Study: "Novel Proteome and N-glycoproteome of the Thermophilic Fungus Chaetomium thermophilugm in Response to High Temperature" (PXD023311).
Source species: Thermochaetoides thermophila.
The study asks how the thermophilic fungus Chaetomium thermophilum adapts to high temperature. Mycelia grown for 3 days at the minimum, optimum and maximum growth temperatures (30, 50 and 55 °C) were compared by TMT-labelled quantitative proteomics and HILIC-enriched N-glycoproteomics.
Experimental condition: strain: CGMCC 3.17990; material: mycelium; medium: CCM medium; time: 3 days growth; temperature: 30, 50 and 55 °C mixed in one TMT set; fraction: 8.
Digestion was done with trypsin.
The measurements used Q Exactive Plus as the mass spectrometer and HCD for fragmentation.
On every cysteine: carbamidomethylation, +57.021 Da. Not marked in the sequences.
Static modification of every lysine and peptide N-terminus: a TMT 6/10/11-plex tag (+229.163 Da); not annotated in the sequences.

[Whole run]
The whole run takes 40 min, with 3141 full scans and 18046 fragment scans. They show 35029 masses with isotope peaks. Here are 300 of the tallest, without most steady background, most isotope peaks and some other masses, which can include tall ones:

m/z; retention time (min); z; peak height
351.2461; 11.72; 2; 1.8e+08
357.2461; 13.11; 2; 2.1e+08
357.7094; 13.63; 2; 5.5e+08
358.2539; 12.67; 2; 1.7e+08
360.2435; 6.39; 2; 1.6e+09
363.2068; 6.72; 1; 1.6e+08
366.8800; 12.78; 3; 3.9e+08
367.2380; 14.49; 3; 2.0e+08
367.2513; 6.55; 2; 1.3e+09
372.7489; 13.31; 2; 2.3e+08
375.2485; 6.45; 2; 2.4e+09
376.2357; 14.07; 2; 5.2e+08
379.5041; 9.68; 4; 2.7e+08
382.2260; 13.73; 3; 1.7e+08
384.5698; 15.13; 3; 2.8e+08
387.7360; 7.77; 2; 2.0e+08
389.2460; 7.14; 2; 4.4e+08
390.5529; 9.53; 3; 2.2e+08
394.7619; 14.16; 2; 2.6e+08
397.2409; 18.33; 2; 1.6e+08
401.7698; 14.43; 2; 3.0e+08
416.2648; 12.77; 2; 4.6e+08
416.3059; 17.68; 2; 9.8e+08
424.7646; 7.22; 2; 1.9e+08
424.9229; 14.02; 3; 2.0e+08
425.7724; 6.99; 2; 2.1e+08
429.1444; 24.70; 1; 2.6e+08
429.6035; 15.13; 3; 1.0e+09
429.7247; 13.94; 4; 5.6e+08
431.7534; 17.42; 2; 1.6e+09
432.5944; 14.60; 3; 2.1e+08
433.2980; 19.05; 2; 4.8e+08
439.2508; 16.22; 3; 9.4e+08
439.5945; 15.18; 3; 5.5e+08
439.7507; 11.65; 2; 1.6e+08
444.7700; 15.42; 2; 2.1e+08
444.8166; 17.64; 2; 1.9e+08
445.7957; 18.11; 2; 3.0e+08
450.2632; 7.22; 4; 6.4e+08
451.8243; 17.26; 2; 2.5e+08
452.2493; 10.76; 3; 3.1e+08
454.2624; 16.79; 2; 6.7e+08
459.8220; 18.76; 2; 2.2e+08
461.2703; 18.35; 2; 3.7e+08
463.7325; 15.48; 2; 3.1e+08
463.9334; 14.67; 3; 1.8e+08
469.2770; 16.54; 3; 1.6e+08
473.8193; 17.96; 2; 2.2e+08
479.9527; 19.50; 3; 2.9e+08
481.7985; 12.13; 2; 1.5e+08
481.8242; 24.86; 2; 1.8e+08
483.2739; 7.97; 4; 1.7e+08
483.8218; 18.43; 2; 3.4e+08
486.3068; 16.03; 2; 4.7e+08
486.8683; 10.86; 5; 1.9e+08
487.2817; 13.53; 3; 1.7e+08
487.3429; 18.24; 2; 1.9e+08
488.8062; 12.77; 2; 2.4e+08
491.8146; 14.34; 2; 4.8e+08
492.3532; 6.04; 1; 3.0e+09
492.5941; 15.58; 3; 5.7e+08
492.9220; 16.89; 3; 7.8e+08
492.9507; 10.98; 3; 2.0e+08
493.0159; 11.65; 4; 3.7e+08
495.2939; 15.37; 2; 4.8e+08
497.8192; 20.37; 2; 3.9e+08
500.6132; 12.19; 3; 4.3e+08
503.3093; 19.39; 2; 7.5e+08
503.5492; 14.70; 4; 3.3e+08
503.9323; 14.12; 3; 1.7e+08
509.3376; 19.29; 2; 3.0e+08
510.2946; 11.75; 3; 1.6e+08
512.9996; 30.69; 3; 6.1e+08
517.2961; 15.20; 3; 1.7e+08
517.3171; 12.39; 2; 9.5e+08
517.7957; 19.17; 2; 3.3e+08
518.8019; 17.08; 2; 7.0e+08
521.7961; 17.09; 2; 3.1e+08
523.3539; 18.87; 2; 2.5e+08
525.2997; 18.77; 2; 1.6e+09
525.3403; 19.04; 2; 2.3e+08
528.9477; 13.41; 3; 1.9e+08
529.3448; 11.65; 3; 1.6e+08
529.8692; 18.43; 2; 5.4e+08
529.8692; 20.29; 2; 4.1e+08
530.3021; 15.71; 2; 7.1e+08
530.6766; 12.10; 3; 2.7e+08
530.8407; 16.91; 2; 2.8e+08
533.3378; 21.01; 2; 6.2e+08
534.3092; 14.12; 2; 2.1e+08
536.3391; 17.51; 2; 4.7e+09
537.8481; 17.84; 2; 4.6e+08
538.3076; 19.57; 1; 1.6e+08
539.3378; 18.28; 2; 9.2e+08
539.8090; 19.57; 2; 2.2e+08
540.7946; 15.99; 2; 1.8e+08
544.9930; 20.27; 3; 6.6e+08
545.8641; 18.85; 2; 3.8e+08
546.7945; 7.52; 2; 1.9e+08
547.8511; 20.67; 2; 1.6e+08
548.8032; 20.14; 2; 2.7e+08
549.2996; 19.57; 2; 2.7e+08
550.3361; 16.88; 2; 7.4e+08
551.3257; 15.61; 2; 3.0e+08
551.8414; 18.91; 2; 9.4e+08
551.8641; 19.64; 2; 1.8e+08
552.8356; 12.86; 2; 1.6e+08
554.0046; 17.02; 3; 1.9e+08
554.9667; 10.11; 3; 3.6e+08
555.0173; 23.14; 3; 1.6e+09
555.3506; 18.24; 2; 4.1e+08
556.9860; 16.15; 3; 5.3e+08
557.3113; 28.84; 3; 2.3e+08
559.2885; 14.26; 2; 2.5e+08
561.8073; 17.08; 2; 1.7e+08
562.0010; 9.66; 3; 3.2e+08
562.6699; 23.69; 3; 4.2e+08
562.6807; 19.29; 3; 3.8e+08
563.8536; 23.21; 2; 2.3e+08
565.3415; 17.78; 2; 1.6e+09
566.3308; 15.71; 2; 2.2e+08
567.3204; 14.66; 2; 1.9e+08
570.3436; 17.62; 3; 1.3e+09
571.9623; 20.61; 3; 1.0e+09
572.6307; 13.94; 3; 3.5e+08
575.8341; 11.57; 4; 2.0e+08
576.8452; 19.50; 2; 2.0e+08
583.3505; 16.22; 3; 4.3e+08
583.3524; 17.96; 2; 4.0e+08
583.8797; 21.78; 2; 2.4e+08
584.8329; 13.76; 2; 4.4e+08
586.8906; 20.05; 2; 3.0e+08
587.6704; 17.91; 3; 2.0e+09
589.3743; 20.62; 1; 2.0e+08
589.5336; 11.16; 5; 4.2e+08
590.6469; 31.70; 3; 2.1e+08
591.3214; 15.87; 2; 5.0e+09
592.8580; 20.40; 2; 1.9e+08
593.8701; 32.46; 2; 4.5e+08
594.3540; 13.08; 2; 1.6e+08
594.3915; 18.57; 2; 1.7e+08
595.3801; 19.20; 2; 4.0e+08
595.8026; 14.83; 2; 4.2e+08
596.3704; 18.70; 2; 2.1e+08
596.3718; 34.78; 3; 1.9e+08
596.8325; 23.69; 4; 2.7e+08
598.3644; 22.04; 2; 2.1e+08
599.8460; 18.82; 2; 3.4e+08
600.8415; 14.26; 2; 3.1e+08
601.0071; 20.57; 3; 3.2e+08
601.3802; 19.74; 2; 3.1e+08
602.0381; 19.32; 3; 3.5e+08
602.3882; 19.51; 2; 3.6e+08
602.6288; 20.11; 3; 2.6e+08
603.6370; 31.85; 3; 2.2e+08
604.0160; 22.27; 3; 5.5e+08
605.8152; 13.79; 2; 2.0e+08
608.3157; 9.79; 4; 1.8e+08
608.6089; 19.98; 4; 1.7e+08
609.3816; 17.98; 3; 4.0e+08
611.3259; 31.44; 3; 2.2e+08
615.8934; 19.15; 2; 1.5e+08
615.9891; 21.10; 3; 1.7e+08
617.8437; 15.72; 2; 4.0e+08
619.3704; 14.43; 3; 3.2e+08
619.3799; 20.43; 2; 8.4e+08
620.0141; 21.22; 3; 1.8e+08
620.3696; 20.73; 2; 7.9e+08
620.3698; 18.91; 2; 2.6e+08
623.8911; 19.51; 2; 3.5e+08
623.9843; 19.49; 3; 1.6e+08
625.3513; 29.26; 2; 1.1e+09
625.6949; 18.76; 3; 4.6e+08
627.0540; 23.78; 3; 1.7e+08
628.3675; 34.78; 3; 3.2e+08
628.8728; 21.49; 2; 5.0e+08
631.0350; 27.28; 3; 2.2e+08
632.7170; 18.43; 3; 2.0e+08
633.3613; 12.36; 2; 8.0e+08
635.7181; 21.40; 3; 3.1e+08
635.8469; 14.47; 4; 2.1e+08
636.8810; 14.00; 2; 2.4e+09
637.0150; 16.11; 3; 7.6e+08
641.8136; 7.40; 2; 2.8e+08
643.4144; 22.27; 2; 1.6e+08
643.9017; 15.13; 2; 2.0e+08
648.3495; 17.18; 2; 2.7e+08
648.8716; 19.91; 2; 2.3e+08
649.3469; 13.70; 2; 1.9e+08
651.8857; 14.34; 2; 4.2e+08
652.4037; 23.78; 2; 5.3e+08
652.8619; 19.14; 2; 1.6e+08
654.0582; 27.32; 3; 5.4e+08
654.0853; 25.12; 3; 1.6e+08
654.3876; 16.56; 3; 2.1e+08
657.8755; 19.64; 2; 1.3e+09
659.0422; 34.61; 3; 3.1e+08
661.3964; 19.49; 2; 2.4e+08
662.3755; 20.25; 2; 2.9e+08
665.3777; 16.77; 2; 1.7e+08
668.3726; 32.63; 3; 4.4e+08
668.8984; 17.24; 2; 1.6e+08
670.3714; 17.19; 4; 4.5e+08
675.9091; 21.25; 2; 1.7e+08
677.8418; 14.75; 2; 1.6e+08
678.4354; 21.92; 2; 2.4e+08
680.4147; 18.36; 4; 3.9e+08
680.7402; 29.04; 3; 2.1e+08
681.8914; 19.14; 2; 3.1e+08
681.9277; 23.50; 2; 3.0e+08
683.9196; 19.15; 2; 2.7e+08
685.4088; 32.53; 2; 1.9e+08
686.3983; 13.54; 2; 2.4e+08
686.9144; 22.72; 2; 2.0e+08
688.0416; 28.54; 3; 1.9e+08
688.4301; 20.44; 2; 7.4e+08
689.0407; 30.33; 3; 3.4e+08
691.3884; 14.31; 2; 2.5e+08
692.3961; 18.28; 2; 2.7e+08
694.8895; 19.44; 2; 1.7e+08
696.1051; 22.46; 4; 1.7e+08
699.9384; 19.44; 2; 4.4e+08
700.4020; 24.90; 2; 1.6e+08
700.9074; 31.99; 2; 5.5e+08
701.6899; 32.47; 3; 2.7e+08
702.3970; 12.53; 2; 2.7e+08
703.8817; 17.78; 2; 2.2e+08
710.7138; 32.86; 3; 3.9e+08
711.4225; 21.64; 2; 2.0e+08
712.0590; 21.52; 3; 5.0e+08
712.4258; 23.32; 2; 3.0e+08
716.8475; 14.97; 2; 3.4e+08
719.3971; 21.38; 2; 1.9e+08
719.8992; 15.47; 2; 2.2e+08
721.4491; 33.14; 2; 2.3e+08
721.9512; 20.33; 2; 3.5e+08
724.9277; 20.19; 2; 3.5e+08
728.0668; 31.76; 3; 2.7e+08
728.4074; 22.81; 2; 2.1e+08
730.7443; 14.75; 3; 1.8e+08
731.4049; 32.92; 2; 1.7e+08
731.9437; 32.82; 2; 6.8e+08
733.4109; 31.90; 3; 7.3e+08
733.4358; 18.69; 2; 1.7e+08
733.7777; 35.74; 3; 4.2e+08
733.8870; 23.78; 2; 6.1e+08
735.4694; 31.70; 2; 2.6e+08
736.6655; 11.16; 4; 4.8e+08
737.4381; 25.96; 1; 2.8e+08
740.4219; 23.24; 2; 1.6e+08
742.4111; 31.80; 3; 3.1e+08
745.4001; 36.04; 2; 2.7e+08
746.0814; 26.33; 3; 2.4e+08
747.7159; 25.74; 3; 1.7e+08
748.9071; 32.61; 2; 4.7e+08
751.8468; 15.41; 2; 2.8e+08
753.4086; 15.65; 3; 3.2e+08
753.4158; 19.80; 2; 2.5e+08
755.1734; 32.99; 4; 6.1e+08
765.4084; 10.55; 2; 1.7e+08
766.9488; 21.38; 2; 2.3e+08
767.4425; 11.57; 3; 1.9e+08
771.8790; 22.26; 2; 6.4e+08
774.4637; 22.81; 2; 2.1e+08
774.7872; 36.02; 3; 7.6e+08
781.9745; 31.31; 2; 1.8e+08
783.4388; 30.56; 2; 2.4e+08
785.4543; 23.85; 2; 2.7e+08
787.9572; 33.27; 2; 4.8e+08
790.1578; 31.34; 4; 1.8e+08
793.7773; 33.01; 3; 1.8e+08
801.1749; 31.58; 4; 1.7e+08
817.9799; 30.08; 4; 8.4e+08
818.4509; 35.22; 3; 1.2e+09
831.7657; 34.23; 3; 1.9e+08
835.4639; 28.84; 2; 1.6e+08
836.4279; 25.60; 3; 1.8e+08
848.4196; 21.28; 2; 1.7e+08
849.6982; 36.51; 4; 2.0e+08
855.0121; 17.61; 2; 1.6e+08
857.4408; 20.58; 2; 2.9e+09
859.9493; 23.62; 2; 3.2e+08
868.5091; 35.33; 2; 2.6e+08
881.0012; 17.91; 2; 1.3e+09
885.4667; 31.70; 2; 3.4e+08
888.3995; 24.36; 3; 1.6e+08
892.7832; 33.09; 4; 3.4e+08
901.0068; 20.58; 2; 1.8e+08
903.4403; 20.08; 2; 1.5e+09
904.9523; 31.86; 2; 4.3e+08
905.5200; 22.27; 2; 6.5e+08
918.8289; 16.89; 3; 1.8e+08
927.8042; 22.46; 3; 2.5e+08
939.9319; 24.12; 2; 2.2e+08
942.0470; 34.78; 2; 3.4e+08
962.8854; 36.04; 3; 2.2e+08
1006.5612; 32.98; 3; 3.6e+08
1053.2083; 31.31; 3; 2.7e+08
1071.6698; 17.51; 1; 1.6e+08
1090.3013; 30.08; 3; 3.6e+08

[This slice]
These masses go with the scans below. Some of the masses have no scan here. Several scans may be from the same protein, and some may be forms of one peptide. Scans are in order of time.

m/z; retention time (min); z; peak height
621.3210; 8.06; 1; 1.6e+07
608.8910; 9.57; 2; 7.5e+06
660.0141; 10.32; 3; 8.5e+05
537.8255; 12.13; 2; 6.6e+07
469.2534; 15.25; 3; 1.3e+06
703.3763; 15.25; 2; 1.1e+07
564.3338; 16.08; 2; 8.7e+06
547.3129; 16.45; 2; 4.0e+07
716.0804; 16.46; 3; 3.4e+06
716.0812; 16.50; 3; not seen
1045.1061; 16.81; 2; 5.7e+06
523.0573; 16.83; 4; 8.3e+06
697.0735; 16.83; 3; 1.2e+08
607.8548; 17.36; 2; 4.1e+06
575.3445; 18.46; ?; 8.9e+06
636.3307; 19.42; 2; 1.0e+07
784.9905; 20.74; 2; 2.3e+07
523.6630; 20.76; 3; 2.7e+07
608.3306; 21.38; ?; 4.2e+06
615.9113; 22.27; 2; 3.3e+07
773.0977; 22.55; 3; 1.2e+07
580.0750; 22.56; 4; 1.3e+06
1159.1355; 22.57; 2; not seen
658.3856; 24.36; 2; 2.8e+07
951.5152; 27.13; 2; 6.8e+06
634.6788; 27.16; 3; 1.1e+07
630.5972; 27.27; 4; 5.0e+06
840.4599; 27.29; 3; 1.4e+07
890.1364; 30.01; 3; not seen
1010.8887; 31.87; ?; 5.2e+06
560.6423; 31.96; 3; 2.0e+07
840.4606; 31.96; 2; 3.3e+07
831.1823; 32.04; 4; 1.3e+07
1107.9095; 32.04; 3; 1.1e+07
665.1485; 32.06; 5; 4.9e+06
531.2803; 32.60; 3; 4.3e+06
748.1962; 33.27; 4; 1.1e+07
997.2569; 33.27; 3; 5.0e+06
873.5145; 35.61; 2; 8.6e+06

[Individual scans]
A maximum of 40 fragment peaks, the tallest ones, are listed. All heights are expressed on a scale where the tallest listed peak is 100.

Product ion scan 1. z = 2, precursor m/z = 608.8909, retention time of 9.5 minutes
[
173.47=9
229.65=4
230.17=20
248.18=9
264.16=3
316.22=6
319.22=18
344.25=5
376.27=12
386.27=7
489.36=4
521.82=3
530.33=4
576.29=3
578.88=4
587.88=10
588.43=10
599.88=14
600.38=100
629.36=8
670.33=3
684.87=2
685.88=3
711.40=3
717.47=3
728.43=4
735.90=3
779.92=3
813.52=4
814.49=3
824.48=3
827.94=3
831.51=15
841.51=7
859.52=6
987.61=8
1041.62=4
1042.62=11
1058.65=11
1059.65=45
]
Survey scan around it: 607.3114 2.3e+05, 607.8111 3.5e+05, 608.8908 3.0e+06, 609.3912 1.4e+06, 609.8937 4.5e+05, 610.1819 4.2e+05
Assignment: no peptide assigned

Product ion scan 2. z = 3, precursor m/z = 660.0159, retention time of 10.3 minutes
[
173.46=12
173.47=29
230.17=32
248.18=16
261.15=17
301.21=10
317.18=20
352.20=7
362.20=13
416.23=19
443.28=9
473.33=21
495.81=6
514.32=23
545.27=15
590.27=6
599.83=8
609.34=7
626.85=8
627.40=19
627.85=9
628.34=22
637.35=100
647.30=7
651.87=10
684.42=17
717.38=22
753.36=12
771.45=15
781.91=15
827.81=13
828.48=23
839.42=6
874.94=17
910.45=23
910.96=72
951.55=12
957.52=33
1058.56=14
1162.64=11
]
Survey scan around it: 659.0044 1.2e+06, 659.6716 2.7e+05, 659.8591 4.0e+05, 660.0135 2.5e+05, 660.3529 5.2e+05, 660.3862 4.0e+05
Assignment: ADEPCGECKPK (secure, 99%)
Source protein: Uncharacterized protein (CTHT_0019830, G0S365, Chaetomium thermophilum)
Matched peaks:
473.33,y2
495.81,y4++
717.38,y8++
781.91,y9++
839.42,y10++
301.21,b1
416.23,b2
545.27,b3
753.36,b9++
230.17,whole tag

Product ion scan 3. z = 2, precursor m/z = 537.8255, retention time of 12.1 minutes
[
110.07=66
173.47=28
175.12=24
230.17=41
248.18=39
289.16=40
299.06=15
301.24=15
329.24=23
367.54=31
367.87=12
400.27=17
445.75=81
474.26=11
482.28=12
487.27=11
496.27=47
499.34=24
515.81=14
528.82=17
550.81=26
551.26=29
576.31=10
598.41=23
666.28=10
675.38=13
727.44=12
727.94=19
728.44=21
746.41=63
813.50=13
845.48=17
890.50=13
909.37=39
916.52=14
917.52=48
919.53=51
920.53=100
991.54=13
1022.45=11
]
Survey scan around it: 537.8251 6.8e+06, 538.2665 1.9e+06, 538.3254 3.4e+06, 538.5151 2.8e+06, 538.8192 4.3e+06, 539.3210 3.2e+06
Assignment: VAVVTGGSR (secure, 99%)
Source protein: Reductase-like protein (CTHT_0068090, G0SGZ3, Chaetomium thermophilum)
Matched peaks:
175.12,y1
576.31,y6
675.38,y7
746.41,y8
329.24,b1
400.27,b2
499.34,b3
598.41,b4
813.50,b7
301.24,a1
528.82,p-H2O++
230.17,whole tag

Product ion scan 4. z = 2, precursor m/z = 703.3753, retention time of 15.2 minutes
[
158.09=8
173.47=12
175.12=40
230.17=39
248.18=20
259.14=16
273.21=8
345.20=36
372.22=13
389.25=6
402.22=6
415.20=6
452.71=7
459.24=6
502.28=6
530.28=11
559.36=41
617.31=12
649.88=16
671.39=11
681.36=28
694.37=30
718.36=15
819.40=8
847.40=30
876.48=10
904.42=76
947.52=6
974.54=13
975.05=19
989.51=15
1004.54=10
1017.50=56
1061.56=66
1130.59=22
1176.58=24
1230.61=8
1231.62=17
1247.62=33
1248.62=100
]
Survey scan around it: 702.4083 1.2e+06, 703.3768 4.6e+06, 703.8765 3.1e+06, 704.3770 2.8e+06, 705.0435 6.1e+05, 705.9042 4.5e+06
Assignment: DGGASTEGILTR (secure, 99%)
Source protein: Rhodopsin domain-containing protein (CTHT_0003830, G0RZQ8, Chaetomium thermophilum)
Matched peaks:
175.12,y1
389.25,y3
559.36,y5
876.48,y8
947.52,y9
1004.54,y10
1061.56,y11
345.20,b1
402.22,b2
459.24,b3
530.28,b4
617.31,b5
718.36,b6
847.40,b7
904.42,b8
1017.50,b9
1130.59,b10
1231.62,b11
158.09,y1-NH3
259.14,y2-NH3
372.22,y3-NH3
502.28,a4
819.40,a7
989.51,a9
694.37,p-H2O++
230.17,whole tag

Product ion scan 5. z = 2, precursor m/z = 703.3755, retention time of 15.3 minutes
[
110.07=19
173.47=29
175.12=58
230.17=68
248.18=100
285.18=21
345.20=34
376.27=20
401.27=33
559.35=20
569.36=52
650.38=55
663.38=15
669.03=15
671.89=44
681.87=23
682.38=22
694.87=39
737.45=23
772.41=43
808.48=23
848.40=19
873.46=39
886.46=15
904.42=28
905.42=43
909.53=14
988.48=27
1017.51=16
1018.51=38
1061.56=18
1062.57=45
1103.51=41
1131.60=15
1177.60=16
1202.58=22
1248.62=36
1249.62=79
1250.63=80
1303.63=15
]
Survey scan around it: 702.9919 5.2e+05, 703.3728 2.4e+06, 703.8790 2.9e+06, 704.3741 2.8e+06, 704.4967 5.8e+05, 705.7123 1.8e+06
Same precursor as scan 4 and at about the same time. The peaks in common include scan 4's b1, b8, b9, y1, y5 and y11.
Assignment: DGGASTEGILTR (probable, 90%)
Source protein: Rhodopsin domain-containing protein (CTHT_0003830, G0RZQ8, Chaetomium thermophilum)
Matched peaks:
175.12,y1
559.35,y5
1061.56,y11
345.20,b1
904.42,b8
1017.51,b9
230.17,whole tag

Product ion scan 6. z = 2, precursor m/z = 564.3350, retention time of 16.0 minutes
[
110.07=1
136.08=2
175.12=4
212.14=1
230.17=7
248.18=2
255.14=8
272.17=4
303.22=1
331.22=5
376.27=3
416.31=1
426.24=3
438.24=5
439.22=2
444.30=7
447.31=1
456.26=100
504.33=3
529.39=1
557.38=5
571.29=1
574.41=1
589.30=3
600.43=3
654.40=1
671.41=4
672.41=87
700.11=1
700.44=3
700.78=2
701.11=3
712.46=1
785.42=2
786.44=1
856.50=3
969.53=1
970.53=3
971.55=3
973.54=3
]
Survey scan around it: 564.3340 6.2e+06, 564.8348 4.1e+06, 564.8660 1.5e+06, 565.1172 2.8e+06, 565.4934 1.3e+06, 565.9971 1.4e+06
Assignment: TLIDPSPR (secure, 99%)
Source protein: Exoribonuclease phosphorolytic domain-containing protein (CTHT_0056790, G0SCD1, Chaetomium thermophilum)
Matched peaks:
175.12,y1
272.17,y2
456.26,y4
331.22,b1
444.30,b2
557.38,b3
672.41,b4
856.50,b6
255.14,y2-NH3
438.24,y4-H2O
654.40,b4-H2O
303.22,a1
416.31,a2
529.39,a3
230.17,whole tag

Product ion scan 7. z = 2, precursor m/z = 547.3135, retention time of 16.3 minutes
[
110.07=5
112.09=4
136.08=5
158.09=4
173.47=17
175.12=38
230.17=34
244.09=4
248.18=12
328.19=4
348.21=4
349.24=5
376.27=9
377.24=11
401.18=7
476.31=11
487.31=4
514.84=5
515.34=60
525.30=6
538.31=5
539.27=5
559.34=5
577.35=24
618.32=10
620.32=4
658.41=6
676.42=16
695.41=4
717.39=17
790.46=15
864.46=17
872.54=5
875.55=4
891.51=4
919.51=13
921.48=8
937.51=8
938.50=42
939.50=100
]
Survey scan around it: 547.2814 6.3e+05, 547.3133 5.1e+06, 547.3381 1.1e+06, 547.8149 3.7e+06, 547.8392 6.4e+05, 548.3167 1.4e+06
Assignment: FVTVNER (secure, 99%)
Source protein: Isoamyl alcohol oxidase-like protein (CTHT_0064240, G0SEM1, Chaetomium thermophilum)
Matched peaks:
175.12,y1
618.32,y5
717.39,y6
377.24,b1
476.31,b2
577.35,b3
676.42,b4
790.46,b5
919.51,b6
158.09,y1-NH3
401.18,y3-NH3
559.34,b3-H2O
658.41,b4-H2O
349.24,a1
891.51,a6
538.31,p-H2O++
112.09,immonium R-NH3
230.17,whole tag

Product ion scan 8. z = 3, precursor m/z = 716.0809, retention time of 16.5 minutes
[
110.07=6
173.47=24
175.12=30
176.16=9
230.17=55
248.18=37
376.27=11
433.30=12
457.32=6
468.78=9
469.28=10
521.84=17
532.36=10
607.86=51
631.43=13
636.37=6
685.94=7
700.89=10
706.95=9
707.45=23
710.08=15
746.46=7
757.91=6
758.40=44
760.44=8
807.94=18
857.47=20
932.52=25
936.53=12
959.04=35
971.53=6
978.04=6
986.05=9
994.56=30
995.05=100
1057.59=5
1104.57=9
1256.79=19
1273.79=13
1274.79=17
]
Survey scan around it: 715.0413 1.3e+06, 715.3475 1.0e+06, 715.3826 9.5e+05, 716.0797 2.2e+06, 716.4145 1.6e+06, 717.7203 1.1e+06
Assignment: no peptide assigned

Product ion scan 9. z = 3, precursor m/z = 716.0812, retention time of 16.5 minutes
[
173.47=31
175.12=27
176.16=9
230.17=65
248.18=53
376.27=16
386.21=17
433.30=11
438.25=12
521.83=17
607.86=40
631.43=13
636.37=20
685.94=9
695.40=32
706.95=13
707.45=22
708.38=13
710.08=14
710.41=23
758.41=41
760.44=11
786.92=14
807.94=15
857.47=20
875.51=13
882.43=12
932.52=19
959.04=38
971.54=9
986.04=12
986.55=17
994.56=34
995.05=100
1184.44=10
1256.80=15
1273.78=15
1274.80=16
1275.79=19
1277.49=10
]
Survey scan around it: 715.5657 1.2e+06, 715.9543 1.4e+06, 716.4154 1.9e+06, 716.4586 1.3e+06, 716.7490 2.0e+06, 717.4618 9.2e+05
Assignment: none found

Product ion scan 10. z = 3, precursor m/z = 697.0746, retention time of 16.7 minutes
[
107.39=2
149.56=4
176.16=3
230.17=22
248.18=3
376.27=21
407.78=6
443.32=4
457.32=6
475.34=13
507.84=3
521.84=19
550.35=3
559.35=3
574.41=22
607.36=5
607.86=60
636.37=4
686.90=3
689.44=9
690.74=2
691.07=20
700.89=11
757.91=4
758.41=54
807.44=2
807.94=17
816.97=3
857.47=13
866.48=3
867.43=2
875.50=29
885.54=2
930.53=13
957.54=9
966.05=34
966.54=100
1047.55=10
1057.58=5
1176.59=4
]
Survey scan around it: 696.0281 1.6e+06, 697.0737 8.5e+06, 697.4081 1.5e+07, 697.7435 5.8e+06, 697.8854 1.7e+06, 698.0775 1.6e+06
Assignment: GGLKVEGDGEDVVK (secure, 99%)
Source protein: Uncharacterized protein (CTHT_0000280, G0RXT1, Chaetomium thermophilum)
Matched peaks:
376.27,y1
475.34,y2
574.41,y3
689.44,y4
875.50,y6
1047.55,y8
1176.59,y9
816.97,y11++
407.78,b4++
457.32,b5++
521.84,b6++
550.35,b7++
607.86,b8++
636.37,b9++
700.89,b10++
758.41,b11++
807.94,b12++
857.47,b13++
691.07,p-H2O+++
230.17,whole tag

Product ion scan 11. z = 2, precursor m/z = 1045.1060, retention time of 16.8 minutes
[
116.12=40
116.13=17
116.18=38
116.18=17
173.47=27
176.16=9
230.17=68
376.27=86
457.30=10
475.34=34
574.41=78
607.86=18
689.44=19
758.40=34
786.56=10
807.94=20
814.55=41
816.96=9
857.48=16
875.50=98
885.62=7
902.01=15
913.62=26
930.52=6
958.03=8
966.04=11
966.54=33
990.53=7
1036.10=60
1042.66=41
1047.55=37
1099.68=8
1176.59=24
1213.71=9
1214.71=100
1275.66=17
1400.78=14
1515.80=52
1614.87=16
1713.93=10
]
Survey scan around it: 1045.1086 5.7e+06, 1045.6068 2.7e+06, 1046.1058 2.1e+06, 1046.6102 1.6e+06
Same neutral mass as scan 10, in a different charge state and at about the same time. The peaks in common include scan 10's y1, y2, y3, y4, y6, y8, y9 and y11++.
Assignment: GGLKVEGDGEDVVK (secure, 99%)
Source protein: Uncharacterized protein (CTHT_0000280, G0RXT1, Chaetomium thermophilum)
Matched peaks:
376.27,y1
475.34,y2
574.41,y3
689.44,y4
875.50,y6
990.53,y7
1047.55,y8
1176.59,y9
1275.66,y10
816.96,y11++
902.01,y13++
457.30,b3
814.55,b4
913.62,b5
1042.66,b6
1099.68,b7
1214.71,b8
607.86,b8++
1400.78,b10
1515.80,b11
758.40,b11++
1614.87,b12
807.94,b12++
1713.93,b13
857.48,b13++
786.56,a4
1036.10,p-H2O++
230.17,whole tag

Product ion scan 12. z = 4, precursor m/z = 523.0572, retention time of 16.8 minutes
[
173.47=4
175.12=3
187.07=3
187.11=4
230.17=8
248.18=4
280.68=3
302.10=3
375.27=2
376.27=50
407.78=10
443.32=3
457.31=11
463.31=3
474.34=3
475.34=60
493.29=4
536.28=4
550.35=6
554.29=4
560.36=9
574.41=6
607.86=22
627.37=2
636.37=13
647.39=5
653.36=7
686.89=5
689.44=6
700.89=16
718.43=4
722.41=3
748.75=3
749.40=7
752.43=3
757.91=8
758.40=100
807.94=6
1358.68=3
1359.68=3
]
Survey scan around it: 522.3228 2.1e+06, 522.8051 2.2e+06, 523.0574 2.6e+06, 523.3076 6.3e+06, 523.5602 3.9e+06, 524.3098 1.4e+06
Same neutral mass as scan 11, in a different charge state and at about the same time. Shared peaks include that scan's b8++, b11++, b12++, y1, y2, y3 and y4.
Assignment: GGLKVEGDGEDVVK (secure, 99%)
Source protein: Uncharacterized protein (CTHT_0000280, G0RXT1, Chaetomium thermophilum)
Matched peaks:
376.27,y1
475.34,y2
574.41,y3
689.44,y4
407.78,b4++
457.31,b5++
550.35,b7++
607.86,b8++
636.37,b9++
700.89,b10++
758.40,b11++
807.94,b12++
749.40,b11-H2O++
187.07,internal-EG
302.10,internal-EGD
230.17,whole tag

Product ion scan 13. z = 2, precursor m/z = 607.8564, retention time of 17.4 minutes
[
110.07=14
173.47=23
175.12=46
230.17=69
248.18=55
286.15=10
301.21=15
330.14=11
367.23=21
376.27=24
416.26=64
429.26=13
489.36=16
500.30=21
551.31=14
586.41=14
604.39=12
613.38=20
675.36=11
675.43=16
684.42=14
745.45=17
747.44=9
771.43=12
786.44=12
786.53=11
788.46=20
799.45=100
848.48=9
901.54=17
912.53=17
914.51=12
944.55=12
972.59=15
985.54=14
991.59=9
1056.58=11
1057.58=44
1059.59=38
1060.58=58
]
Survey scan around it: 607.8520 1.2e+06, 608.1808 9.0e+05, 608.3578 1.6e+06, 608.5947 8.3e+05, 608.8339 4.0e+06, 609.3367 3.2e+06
Assignment: AQALADLQR (secure, 99%)
Source protein: CBM1 domain-containing protein (CTHT_0019690, G0S353, Chaetomium thermophilum)
Matched peaks:
175.12,y1
416.26,y3
786.44,y7
914.51,y8
301.21,b1
429.26,b2
500.30,b3
613.38,b4
684.42,b5
799.45,b6
912.53,b7
286.15,y2-NH3
230.17,whole tag

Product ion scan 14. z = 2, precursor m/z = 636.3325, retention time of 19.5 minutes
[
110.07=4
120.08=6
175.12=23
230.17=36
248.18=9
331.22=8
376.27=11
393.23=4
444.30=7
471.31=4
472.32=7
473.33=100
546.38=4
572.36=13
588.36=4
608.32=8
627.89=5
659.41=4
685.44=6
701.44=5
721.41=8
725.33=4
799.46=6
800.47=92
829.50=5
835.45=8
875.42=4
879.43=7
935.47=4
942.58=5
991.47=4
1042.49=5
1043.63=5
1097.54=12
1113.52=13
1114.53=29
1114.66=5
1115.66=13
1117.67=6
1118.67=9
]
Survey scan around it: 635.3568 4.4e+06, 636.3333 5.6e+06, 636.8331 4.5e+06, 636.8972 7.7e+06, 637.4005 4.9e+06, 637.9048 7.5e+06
Assignment: YTNLNFDR (probable, 90%)
Source protein: alcohol O-acetyltransferase (CTHT_0066490, G0SGI9, Chaetomium thermophilum)
Matched peaks:
175.12,y1
879.43,y7
393.23,b1
608.32,b3
721.41,b4
835.45,b5
1097.54,b7
120.08,immonium F
230.17,whole tag

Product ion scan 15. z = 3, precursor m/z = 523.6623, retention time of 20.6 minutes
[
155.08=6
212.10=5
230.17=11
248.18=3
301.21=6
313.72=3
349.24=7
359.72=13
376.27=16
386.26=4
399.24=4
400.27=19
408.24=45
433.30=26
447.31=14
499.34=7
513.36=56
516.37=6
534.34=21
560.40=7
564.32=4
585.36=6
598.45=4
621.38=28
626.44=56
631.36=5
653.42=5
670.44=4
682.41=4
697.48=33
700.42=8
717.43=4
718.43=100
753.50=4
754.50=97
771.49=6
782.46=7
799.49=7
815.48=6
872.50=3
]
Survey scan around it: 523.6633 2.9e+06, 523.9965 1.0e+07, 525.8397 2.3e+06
Assignment: AVLIAGPPSTGK (secure, 99%)
Source protein: RuvB-like helicase (CTHT_0006170, G0RYC2, Chaetomium thermophilum)
Matched peaks:
376.27,y1
433.30,y2
534.34,y3
621.38,y4
718.43,y5
359.72,y5++
815.48,y6
408.24,y6++
872.50,y7
585.36,y10++
301.21,b1
400.27,b2
513.36,b3
626.44,b4
697.48,b5
754.50,b6
700.42,y5-H2O
399.24,y6-H2O++
598.45,a4
155.08,internal-GP
230.17,whole tag

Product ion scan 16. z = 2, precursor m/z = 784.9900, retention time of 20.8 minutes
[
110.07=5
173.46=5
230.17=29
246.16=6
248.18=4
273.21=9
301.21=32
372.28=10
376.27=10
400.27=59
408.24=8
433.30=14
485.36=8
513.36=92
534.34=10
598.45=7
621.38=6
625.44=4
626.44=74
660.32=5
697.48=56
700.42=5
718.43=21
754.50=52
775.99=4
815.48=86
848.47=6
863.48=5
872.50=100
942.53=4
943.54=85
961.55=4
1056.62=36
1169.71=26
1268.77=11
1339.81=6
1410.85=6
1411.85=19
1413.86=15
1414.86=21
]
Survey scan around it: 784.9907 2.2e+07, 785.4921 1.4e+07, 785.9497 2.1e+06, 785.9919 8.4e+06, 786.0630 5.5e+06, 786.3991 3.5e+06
The same neutral mass as scan 15, in a different charge state and at about the same time. Shared peaks include scan 15's y1, y2, y3, y4, y5, y6, y6++ and y7.
Assignment: AVLIAGPPSTGK (secure, 99%)
Source protein: RuvB-like helicase (CTHT_0006170, G0RYC2, Chaetomium thermophilum)
Matched peaks:
376.27,y1
433.30,y2
534.34,y3
621.38,y4
718.43,y5
815.48,y6
408.24,y6++
872.50,y7
943.54,y8
1056.62,y9
1169.71,y10
1268.77,y11
301.21,b1
400.27,b2
513.36,b3
626.44,b4
697.48,b5
754.50,b6
700.42,y5-H2O
273.21,a1
372.28,a2
485.36,a3
598.45,a4
775.99,p-H2O++
230.17,whole tag

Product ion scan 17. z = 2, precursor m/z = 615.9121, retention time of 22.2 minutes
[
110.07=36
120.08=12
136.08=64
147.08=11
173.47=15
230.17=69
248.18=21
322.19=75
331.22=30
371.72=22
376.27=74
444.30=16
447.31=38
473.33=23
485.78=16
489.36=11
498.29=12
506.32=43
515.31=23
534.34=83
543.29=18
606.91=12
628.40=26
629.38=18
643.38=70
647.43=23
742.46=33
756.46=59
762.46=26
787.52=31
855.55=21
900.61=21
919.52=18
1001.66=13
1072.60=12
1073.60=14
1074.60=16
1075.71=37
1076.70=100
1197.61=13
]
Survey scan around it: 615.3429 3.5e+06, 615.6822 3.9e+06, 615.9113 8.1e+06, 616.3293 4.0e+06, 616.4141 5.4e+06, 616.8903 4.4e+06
Assignment: TLGGALIK (secure, 99%)
Source protein: Isoamyl alcohol oxidase-like protein (CTHT_0064240, G0SEM1, Chaetomium thermophilum)
Matched peaks:
376.27,y1
489.36,y2
787.52,y6
900.61,y7
331.22,b1
444.30,b2
629.38,b5
855.55,b7
473.33,a3
606.91,p-H2O++
230.17,whole tag

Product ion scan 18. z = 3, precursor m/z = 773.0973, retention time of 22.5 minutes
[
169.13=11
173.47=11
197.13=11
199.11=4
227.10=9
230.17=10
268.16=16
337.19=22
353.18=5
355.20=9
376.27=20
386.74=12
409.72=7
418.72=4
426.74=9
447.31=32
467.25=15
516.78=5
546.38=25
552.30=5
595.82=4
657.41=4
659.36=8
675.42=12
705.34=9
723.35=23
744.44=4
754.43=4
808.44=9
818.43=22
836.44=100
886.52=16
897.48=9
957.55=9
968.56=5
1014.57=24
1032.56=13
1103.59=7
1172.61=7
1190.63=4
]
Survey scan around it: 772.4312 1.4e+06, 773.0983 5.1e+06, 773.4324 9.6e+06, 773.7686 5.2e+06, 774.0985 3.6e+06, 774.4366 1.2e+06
Assignment: M[Oxidation]ASTSIPVASLGANPEVAK (secure, 99%)
Source protein: Uncharacterized protein (CTHT_0000280, G0RXT1, Chaetomium thermophilum)
Matched peaks:
376.27,y1
447.31,y2
546.38,y3
675.42,y4
386.74,y5++
886.52,y6
957.55,y7
1014.57,y8
723.35,b5
836.44,b6
1032.56,b8
1103.59,b9
1190.63,b10
657.41,y4-H2O
659.36,b5-CH4SO
705.34,b5-H2O
818.43,b6-H2O
968.56,b8-CH4SO
1172.61,b10-H2O
808.44,a6
169.13,internal-PV-CO
197.13,internal-PV
199.11,internal-PE-CO
227.10,internal-PE
268.16,internal-PVA
355.20,internal-PVAS
230.17,whole tag

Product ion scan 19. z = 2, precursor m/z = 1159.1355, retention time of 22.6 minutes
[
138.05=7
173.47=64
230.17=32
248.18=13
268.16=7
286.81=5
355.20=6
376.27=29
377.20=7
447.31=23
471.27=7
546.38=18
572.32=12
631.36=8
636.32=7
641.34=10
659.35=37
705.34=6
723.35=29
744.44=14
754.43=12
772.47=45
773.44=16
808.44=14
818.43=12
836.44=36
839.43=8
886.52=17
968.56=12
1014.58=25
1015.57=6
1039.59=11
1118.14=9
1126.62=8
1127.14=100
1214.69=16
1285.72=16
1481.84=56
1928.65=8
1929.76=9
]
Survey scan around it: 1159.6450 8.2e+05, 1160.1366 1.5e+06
The same neutral mass as scan 18, at another charge and at about the same time. The peaks in common include that scan's b5, b6, y1, y2, y3, y6 and y8.
Assignment: M[Oxidation]ASTSIPVASLGANPEVAK (probable, 90%)
Source protein: Uncharacterized protein (CTHT_0000280, G0RXT1, Chaetomium thermophilum)
Matched peaks:
376.27,y1
447.31,y2
546.38,y3
772.47,y5
886.52,y6
1014.58,y8
1214.69,y10
1285.72,y11
1481.84,y13
377.20,b1
636.32,b4
723.35,b5
836.44,b6
471.27,b3-CH4SO
572.32,b4-CH4SO
659.35,b5-CH4SO
705.34,b5-H2O
818.43,b6-H2O
968.56,b8-CH4SO
1039.59,b9-CH4SO
1126.62,b10-CH4SO
808.44,a6
1127.14,p-CH4SO++
268.16,internal-PVA
355.20,internal-PVAS
230.17,whole tag

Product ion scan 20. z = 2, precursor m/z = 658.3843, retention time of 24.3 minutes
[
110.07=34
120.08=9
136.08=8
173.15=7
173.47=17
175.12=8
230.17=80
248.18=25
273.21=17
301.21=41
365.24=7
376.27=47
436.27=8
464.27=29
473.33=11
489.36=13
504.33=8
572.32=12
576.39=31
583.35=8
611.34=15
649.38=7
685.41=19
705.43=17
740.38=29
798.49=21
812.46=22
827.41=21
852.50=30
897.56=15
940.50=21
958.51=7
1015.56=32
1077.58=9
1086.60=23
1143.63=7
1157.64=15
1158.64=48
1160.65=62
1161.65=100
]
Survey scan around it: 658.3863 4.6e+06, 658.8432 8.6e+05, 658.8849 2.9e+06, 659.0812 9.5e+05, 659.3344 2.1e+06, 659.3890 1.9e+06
Assignment: AYFESLK (secure, 99%)
Source protein: Fructose-1,6-bisphosphatase (CTHT_0042460, G0SAJ0, Chaetomium thermophilum)
Matched peaks:
376.27,y1
489.36,y2
576.39,y3
705.43,y4
852.50,y5
1015.56,y6
301.21,b1
464.27,b2
611.34,b3
740.38,b4
827.41,b5
940.50,b6
273.21,a1
436.27,a2
583.35,a3
649.38,p-H2O++
120.08,immonium F
136.08,immonium Y
230.17,whole tag

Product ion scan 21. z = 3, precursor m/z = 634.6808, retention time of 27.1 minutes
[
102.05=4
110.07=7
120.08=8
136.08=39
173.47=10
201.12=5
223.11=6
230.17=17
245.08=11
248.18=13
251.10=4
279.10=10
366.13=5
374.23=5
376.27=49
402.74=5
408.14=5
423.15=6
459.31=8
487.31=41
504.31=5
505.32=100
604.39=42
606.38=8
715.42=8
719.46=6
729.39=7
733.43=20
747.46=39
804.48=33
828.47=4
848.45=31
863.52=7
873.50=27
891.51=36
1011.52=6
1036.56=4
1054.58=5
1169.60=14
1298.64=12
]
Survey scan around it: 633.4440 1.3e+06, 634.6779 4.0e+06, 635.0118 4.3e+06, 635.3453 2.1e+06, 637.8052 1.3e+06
Assignment: SGIFLGSYDEVEK (secure, 99%)
Source protein: Fructose-1,6-bisphosphatase (CTHT_0042460, G0SAJ0, Chaetomium thermophilum)
Matched peaks:
376.27,y1
505.32,y2
604.39,y3
733.43,y4
848.45,y5
1011.52,y6
374.23,b2
487.31,b3
747.46,b5
804.48,b6
891.51,b7
1054.58,b8
1169.60,b9
1298.64,b10
715.42,y4-H2O
873.50,b7-H2O
1036.56,b8-H2O
459.31,a3
719.46,a5
863.52,a7
223.11,internal-SY-CO
245.08,internal-DE
251.10,internal-SY
279.10,internal-YD
366.13,internal-SYD
408.14,internal-YDE
423.15,internal-GSYD
102.05,immonium E
120.08,immonium F
136.08,immonium Y
230.17,whole tag

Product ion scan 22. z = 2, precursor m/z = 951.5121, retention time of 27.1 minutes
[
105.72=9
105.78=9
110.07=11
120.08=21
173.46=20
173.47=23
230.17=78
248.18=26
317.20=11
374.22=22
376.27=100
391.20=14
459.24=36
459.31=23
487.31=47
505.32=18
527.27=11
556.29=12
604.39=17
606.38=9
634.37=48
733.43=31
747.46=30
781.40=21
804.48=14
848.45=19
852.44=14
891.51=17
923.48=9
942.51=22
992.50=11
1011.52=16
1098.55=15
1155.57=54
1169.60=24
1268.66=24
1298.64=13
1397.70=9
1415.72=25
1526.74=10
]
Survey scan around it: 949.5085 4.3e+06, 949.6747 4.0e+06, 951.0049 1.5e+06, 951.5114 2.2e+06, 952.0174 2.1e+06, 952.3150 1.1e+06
Same neutral mass as scan 21, in a different charge state and at about the same time. Recurring here: scan 21's b9, b10, y1, y2, y3, y4, y5 and y6.
Assignment: SGIFLGSYDEVEK (secure, 99%)
Source protein: Fructose-1,6-bisphosphatase (CTHT_0042460, G0SAJ0, Chaetomium thermophilum)
Matched peaks:
376.27,y1
505.32,y2
604.39,y3
733.43,y4
848.45,y5
1011.52,y6
1098.55,y7
1155.57,y8
1268.66,y9
1415.72,y10
317.20,b1
374.22,b2
487.31,b3
634.37,b4
747.46,b5
804.48,b6
891.51,b7
1169.60,b9
1298.64,b10
1397.70,b11
1526.74,b12
459.31,a3
606.38,a4
942.51,p-H2O++
120.08,immonium F
230.17,whole tag

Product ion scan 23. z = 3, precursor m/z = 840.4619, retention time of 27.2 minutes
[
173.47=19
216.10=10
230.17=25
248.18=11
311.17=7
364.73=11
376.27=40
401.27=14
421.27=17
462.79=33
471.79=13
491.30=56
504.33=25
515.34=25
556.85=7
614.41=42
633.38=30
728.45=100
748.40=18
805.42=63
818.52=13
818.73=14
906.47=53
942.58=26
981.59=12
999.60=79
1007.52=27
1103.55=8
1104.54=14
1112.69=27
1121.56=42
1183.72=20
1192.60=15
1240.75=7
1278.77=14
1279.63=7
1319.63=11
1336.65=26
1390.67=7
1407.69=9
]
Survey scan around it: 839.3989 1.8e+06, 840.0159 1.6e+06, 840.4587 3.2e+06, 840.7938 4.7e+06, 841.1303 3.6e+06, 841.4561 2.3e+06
Assignment: ATLVNLTGLAGSANTTGDEQK (secure, 99%)
Source protein: Fructose-1,6-bisphosphatase (CTHT_0042460, G0SAJ0, Chaetomium thermophilum)
Matched peaks:
376.27,y1
504.33,y2
633.38,y3
748.40,y4
805.42,y5
906.47,y6
1007.52,y7
1121.56,y8
1192.60,y9
1279.63,y10
1336.65,y11
1407.69,y12
515.34,b3
614.41,b4
728.45,b5
942.58,b7
999.60,b8
1112.69,b9
1183.72,b10
1240.75,b11
1103.55,y8-H2O
1104.54,y8-NH3
1319.63,y11-NH3
1390.67,y12-NH3
981.59,b8-H2O
216.10,internal-NT
230.17,whole tag

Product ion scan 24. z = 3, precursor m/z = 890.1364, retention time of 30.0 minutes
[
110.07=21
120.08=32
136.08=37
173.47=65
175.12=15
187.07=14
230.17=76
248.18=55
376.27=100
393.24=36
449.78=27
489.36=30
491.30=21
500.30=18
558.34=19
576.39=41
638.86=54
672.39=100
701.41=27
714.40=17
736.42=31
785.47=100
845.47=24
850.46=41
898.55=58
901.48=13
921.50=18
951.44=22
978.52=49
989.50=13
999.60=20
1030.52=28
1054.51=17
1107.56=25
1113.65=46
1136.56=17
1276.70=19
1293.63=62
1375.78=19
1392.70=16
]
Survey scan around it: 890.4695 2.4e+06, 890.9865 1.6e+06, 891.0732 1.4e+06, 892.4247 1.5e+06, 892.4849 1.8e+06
Assignment: SLGANILTNYVGEEGANCSLK (secure, 99%)
Source protein: alcohol O-acetyltransferase (CTHT_0066490, G0SGI9, Chaetomium thermophilum)
Matched peaks:
376.27,y1
489.36,y2
576.39,y3
736.42,y4
850.46,y5
921.50,y6
978.52,y7
1107.56,y8
1293.63,y10
1392.70,y11
558.34,b4
672.39,b5
785.47,b6
898.55,b7
999.60,b8
1113.65,b9
1276.70,b10
1375.78,b11
187.07,internal-GE
136.08,immonium Y
230.17,whole tag

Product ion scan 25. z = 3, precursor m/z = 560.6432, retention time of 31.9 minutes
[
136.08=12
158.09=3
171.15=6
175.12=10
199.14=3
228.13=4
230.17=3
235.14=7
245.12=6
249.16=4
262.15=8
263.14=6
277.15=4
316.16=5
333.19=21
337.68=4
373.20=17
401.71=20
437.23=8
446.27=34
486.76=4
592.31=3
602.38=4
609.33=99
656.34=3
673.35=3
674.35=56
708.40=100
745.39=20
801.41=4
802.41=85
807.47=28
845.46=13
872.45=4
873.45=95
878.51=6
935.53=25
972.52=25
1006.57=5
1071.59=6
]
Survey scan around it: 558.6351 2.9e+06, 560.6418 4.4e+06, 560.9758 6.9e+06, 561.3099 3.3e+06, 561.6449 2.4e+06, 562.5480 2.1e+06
Assignment: SEDIAGAVVYLASR (secure, 99%)
Source protein: Reductase-like protein (CTHT_0068090, G0SGZ3, Chaetomium thermophilum)
Matched peaks:
175.12,y1
262.15,y2
333.19,y3
446.27,y4
609.33,y5
708.40,y6
807.47,y7
878.51,y8
935.53,y9
1006.57,y10
674.35,b4
745.39,b5
802.41,b6
873.45,b7
972.52,b8
1071.59,b9
158.09,y1-NH3
245.12,y2-NH3
316.16,y3-NH3
592.31,y5-NH3
673.35,y13-H2O++
656.34,b4-H2O
845.46,a7
171.15,internal-VV-CO
199.14,internal-VV
228.13,internal-GAV
235.14,internal-VY-CO
249.16,internal-YL-CO
263.14,internal-VY
277.15,internal-YL
136.08,immonium Y
230.17,whole tag

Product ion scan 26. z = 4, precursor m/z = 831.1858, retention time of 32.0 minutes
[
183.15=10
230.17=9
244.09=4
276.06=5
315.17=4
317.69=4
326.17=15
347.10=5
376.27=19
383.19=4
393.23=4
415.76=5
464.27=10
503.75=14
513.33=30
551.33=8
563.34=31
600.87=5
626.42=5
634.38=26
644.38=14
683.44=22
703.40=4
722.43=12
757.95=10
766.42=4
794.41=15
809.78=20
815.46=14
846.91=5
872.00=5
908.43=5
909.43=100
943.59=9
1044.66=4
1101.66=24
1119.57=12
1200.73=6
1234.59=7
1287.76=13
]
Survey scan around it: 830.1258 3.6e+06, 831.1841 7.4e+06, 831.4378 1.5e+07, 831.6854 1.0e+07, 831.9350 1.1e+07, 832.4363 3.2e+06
Assignment: YAVACDPIDGSSNLDAGVSVGTIFGIHK (secure, 99%)
Source protein: Fructose-1,6-bisphosphatase (CTHT_0042460, G0SAJ0, Chaetomium thermophilum)
Matched peaks:
376.27,y1
513.33,y2
626.42,y3
683.44,y4
415.76,y5++
943.59,y6
1101.66,y8
551.33,y8++
1200.73,y9
600.87,y9++
1287.76,y10
644.38,y10++
722.43,y12++
757.95,y13++
815.46,y14++
872.00,y15++
393.23,b1
464.27,b2
563.34,b3
634.38,b4
794.41,b5
909.43,b6
1119.57,b8
1234.59,b9
766.42,a5
244.09,internal-DAG
276.06,internal-CD
315.17,internal-SNL
326.17,internal-DPI
347.10,internal-ACD
383.19,internal-PIDG
230.17,whole tag

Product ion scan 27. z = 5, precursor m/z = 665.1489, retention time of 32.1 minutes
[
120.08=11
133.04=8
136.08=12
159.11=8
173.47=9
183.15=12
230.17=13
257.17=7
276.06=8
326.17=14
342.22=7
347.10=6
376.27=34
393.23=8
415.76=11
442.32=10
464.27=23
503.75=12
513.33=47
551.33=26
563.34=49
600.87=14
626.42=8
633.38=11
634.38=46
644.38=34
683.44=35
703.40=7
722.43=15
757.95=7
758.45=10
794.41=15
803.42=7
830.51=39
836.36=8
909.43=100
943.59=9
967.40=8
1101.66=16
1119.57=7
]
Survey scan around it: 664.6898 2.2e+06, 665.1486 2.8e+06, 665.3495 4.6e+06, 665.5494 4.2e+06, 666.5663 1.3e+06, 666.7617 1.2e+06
The same neutral mass as scan 26, in a different charge state and at about the same time. The peaks in common include that scan's y5++, y6, y8, y8++, y9++, y10++, y12++ and y13++.
Assignment: YAVACDPIDGSSNLDAGVSVGTIFGIHK (secure, 99%)
Source protein: Fructose-1,6-bisphosphatase (CTHT_0042460, G0SAJ0, Chaetomium thermophilum)
Matched peaks:
376.27,y1
513.33,y2
257.17,y2++
626.42,y3
683.44,y4
342.22,y4++
830.51,y5
415.76,y5++
943.59,y6
1101.66,y8
551.33,y8++
600.87,y9++
644.38,y10++
722.43,y12++
757.95,y13++
393.23,b1
464.27,b2
563.34,b3
634.38,b4
794.41,b5
909.43,b6
1119.57,b8
276.06,internal-CD
326.17,internal-DPI
347.10,internal-ACD
120.08,immonium F
133.04,immonium C(cam)
136.08,immonium Y
230.17,whole tag
758.45,y13++ isotope

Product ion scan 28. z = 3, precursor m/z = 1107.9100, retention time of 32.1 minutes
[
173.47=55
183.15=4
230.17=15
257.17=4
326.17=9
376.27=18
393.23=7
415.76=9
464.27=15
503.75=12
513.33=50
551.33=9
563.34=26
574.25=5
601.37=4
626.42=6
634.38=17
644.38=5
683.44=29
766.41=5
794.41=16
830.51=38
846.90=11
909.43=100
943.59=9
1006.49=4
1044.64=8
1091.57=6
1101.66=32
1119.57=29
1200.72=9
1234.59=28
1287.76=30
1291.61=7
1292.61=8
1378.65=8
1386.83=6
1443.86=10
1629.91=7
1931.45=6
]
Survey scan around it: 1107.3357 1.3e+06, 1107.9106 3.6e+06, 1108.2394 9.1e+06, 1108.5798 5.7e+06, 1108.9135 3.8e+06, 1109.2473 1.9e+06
Same neutral mass as scan 27, in a different charge state and at about the same time. Shared peaks include scan 27's y3, y4, y5, y5++, y6, y8, y8++ and y10++.
Assignment: YAVACDPIDGSSNLDAGVSVGTIFGIHK (secure, 99%)
Source protein: Fructose-1,6-bisphosphatase (CTHT_0042460, G0SAJ0, Chaetomium thermophilum)
Matched peaks:
376.27,y1
513.33,y2
257.17,y2++
626.42,y3
683.44,y4
830.51,y5
415.76,y5++
943.59,y6
1044.64,y7
1101.66,y8
551.33,y8++
1200.72,y9
1287.76,y10
644.38,y10++
1386.83,y11
1443.86,y12
1629.91,y14
393.23,b1
464.27,b2
563.34,b3
634.38,b4
794.41,b5
909.43,b6
1006.49,b7
1119.57,b8
1234.59,b9
1291.61,b10
1378.65,b11
766.41,a5
1091.57,a8
326.17,internal-DPI
230.17,whole tag
1292.61,b10 isotope

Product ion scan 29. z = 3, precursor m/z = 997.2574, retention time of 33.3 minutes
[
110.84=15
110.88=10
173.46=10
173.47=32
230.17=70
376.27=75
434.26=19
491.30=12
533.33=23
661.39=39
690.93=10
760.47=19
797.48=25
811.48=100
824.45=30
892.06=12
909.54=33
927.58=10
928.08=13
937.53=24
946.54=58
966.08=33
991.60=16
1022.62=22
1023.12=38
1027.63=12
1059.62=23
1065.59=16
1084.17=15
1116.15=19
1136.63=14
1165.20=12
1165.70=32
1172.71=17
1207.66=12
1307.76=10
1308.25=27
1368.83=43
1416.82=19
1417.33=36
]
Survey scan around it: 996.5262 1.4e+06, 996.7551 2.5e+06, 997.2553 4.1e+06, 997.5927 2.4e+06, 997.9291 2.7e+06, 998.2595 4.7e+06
Assignment: GFVQYLQAAGKPVLIGEVGLDK (secure, 99%)
Source protein: Endodeoxyribonuclease-like protein (CTHT_0030030, G0S8I7, Chaetomium thermophilum)
Matched peaks:
376.27,y1
491.30,y2
760.47,y5
946.54,y7
1059.62,y8
1172.71,y9
1368.83,y11
892.06,y13++
927.58,y14++
434.26,b2
533.33,b3
824.45,b5
937.53,b6
1065.59,b7
1136.63,b8
1207.66,b9
811.48,b11++
909.54,b13++
966.08,b14++
1022.62,b15++
1307.76,b21++
230.17,whole tag
928.08,y14++ isotope
1023.12,b15++ isotope
1308.25,b21++ isotope

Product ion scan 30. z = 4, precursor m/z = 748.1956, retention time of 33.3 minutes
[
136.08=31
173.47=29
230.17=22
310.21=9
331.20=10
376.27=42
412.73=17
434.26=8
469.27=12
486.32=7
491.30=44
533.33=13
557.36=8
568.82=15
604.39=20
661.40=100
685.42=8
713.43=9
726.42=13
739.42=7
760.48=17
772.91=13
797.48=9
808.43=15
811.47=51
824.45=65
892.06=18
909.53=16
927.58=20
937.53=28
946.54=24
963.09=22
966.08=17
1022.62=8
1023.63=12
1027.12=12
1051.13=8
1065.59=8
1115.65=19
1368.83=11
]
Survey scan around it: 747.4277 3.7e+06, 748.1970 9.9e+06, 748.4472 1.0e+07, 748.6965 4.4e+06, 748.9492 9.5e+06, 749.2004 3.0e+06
The same neutral mass as scan 29, in a different charge state and at about the same time. The peaks in common include that scan's b15++, y1, y2, y5, y7, y11, y13++ and y14++.
Assignment: GFVQYLQAAGKPVLIGEVGLDK (secure, 99%)
Source protein: Endodeoxyribonuclease-like protein (CTHT_0030030, G0S8I7, Chaetomium thermophilum)
Matched peaks:
376.27,y1
491.30,y2
604.39,y3
760.48,y5
946.54,y7
1368.83,y11
892.06,y13++
927.58,y14++
963.09,y15++
1027.12,y16++
434.26,b2
533.33,b3
824.45,b5
937.53,b6
1065.59,b7
811.47,b11++
909.53,b13++
966.08,b14++
1022.62,b15++
1051.13,b16++
1115.65,b17++
310.21,internal-PVL
486.32,internal-AGK
557.36,internal-AAGK
136.08,immonium Y
230.17,whole tag

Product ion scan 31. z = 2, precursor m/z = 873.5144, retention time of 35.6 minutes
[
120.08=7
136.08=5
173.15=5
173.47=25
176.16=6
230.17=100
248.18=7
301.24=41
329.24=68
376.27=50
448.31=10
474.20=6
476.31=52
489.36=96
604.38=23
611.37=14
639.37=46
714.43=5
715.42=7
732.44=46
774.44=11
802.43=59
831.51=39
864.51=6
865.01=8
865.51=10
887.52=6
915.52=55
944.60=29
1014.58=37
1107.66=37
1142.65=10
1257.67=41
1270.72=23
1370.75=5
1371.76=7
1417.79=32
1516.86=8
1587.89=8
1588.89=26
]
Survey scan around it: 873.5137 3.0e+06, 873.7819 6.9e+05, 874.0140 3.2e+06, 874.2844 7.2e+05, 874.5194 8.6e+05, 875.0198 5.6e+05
Assignment: VRTEEREQIK (uncertain, 50%) / something else (uncertain, 50%)
Source protein: Keratin, type II cytoskeletal 5 (KRT5, P13647, Homo sapiens) (or a close relative), a common contaminant, if the peptide is right
Matched peaks:
376.27,y1
489.36,y2
1417.79,y9
329.24,b1
1257.67,b8
1370.75,b9
301.24,a1
864.51,p-H2O++
230.17,whole tag
865.01,p-H2O++ isotope
865.51,p-H2O++ 2nd isotope
1371.76,b9 isotope

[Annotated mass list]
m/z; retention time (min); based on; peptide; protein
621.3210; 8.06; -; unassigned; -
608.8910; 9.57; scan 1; unassigned; -
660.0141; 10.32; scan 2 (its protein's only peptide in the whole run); ADEPCGECKPK; Uncharacterized protein (G0S365) (rests on one peptide)
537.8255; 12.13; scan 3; VAVVTGGSR; Reductase-like protein (G0SGZ3)
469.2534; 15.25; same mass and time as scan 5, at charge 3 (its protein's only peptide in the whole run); DGGASTEGILTR; Rhodopsin domain-containing protein (G0RZQ8) (rests on one peptide)
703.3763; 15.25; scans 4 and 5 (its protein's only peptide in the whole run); DGGASTEGILTR; Rhodopsin domain-containing protein (G0RZQ8) (rests on one peptide)
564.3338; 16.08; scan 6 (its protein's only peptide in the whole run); TLIDPSPR; Exoribonuclease phosphorolytic domain-containing protein (G0SCD1) (rests on one peptide)
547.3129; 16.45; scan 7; FVTVNER; Isoamyl alcohol oxidase-like protein (G0SEM1)
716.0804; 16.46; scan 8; unassigned; -
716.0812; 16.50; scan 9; unassigned; -
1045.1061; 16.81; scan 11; GGLKVEGDGEDVVK; Uncharacterized protein (G0RXT1)
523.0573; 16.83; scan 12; GGLKVEGDGEDVVK; Uncharacterized protein (G0RXT1)
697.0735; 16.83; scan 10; GGLKVEGDGEDVVK; Uncharacterized protein (G0RXT1)
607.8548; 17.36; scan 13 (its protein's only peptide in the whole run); AQALADLQR; CBM1 domain-containing protein (G0S353) (rests on one peptide)
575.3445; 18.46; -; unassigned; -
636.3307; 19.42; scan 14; YTNLNFDR; alcohol O-acetyltransferase (G0SGI9)
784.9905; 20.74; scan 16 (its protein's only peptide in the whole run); AVLIAGPPSTGK; RuvB-like helicase (G0RYC2) (rests on one peptide)
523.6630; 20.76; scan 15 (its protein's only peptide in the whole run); AVLIAGPPSTGK; RuvB-like helicase (G0RYC2) (rests on one peptide)
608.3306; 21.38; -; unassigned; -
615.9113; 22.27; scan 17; TLGGALIK; Isoamyl alcohol oxidase-like protein (G0SEM1)
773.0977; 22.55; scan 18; M[Oxidation]ASTSIPVASLGANPEVAK; Uncharacterized protein (G0RXT1)
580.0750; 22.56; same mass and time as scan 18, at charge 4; M[Oxidation]ASTSIPVASLGANPEVAK; Uncharacterized protein (G0RXT1)
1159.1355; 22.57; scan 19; M[Oxidation]ASTSIPVASLGANPEVAK; Uncharacterized protein (G0RXT1)
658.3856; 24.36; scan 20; AYFESLK; Fructose-1,6-bisphosphatase (G0SAJ0)
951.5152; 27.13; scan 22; SGIFLGSYDEVEK; Fructose-1,6-bisphosphatase (G0SAJ0)
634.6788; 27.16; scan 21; SGIFLGSYDEVEK; Fructose-1,6-bisphosphatase (G0SAJ0)
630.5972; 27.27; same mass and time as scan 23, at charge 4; ATLVNLTGLAGSANTTGDEQK; Fructose-1,6-bisphosphatase (G0SAJ0)
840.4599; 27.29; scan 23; ATLVNLTGLAGSANTTGDEQK; Fructose-1,6-bisphosphatase (G0SAJ0)
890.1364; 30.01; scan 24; SLGANILTNYVGEEGANCSLK; alcohol O-acetyltransferase (G0SGI9)
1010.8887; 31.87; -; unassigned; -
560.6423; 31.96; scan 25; SEDIAGAVVYLASR; Reductase-like protein (G0SGZ3)
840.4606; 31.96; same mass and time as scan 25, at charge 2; SEDIAGAVVYLASR; Reductase-like protein (G0SGZ3)
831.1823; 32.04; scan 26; YAVACDPIDGSSNLDAGVSVGTIFGIHK; Fructose-1,6-bisphosphatase (G0SAJ0)
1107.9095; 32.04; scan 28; YAVACDPIDGSSNLDAGVSVGTIFGIHK; Fructose-1,6-bisphosphatase (G0SAJ0)
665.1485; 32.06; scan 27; YAVACDPIDGSSNLDAGVSVGTIFGIHK; Fructose-1,6-bisphosphatase (G0SAJ0)
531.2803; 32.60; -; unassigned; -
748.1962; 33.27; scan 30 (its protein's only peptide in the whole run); GFVQYLQAAGKPVLIGEVGLDK; Endodeoxyribonuclease-like protein (G0S8I7) (rests on one peptide)
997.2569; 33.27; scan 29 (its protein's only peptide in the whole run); GFVQYLQAAGKPVLIGEVGLDK; Endodeoxyribonuclease-like protein (G0S8I7) (rests on one peptide)
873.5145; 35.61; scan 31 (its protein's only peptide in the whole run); VRTEEREQIK (only a guess); KRT5 of Homo sapiens (or a close relative), a contaminant, if the peptide is right (rests on one peptide)

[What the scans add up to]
- Scans 3 and 25: 2 peptides of Reductase-like protein (CTHT_0068090, G0SGZ3, Chaetomium thermophilum). These scans cover residues 19-27 and 243-256 of its 282 residues.
- Scans 7 and 17: 2 peptides of Isoamyl alcohol oxidase-like protein (CTHT_0064240, G0SEM1, Chaetomium thermophilum). These scans cover residues 90-97 and 302-308 of its 627 residues.
- Scans 10, 11, 12, 18 and 19: 2 peptides of Uncharacterized protein (CTHT_0000280, G0RXT1, Chaetomium thermophilum). These scans cover residues 1-19 and 99-112 of its 147 residues.
- Scans 14 and 24: 2 peptides of alcohol O-acetyltransferase (CTHT_0066490, G0SGI9, Chaetomium thermophilum). These scans cover residues 204-224 and 273-280 of its 422 residues.
- Scans 20, 21, 22, 23, 26, 27 and 28: 4 peptides of Fructose-1,6-bisphosphatase (CTHT_0042460, G0SAJ0, Chaetomium thermophilum). These scans cover residues 61-81, 123-150, 236-242 and 327-339 of its 354 residues.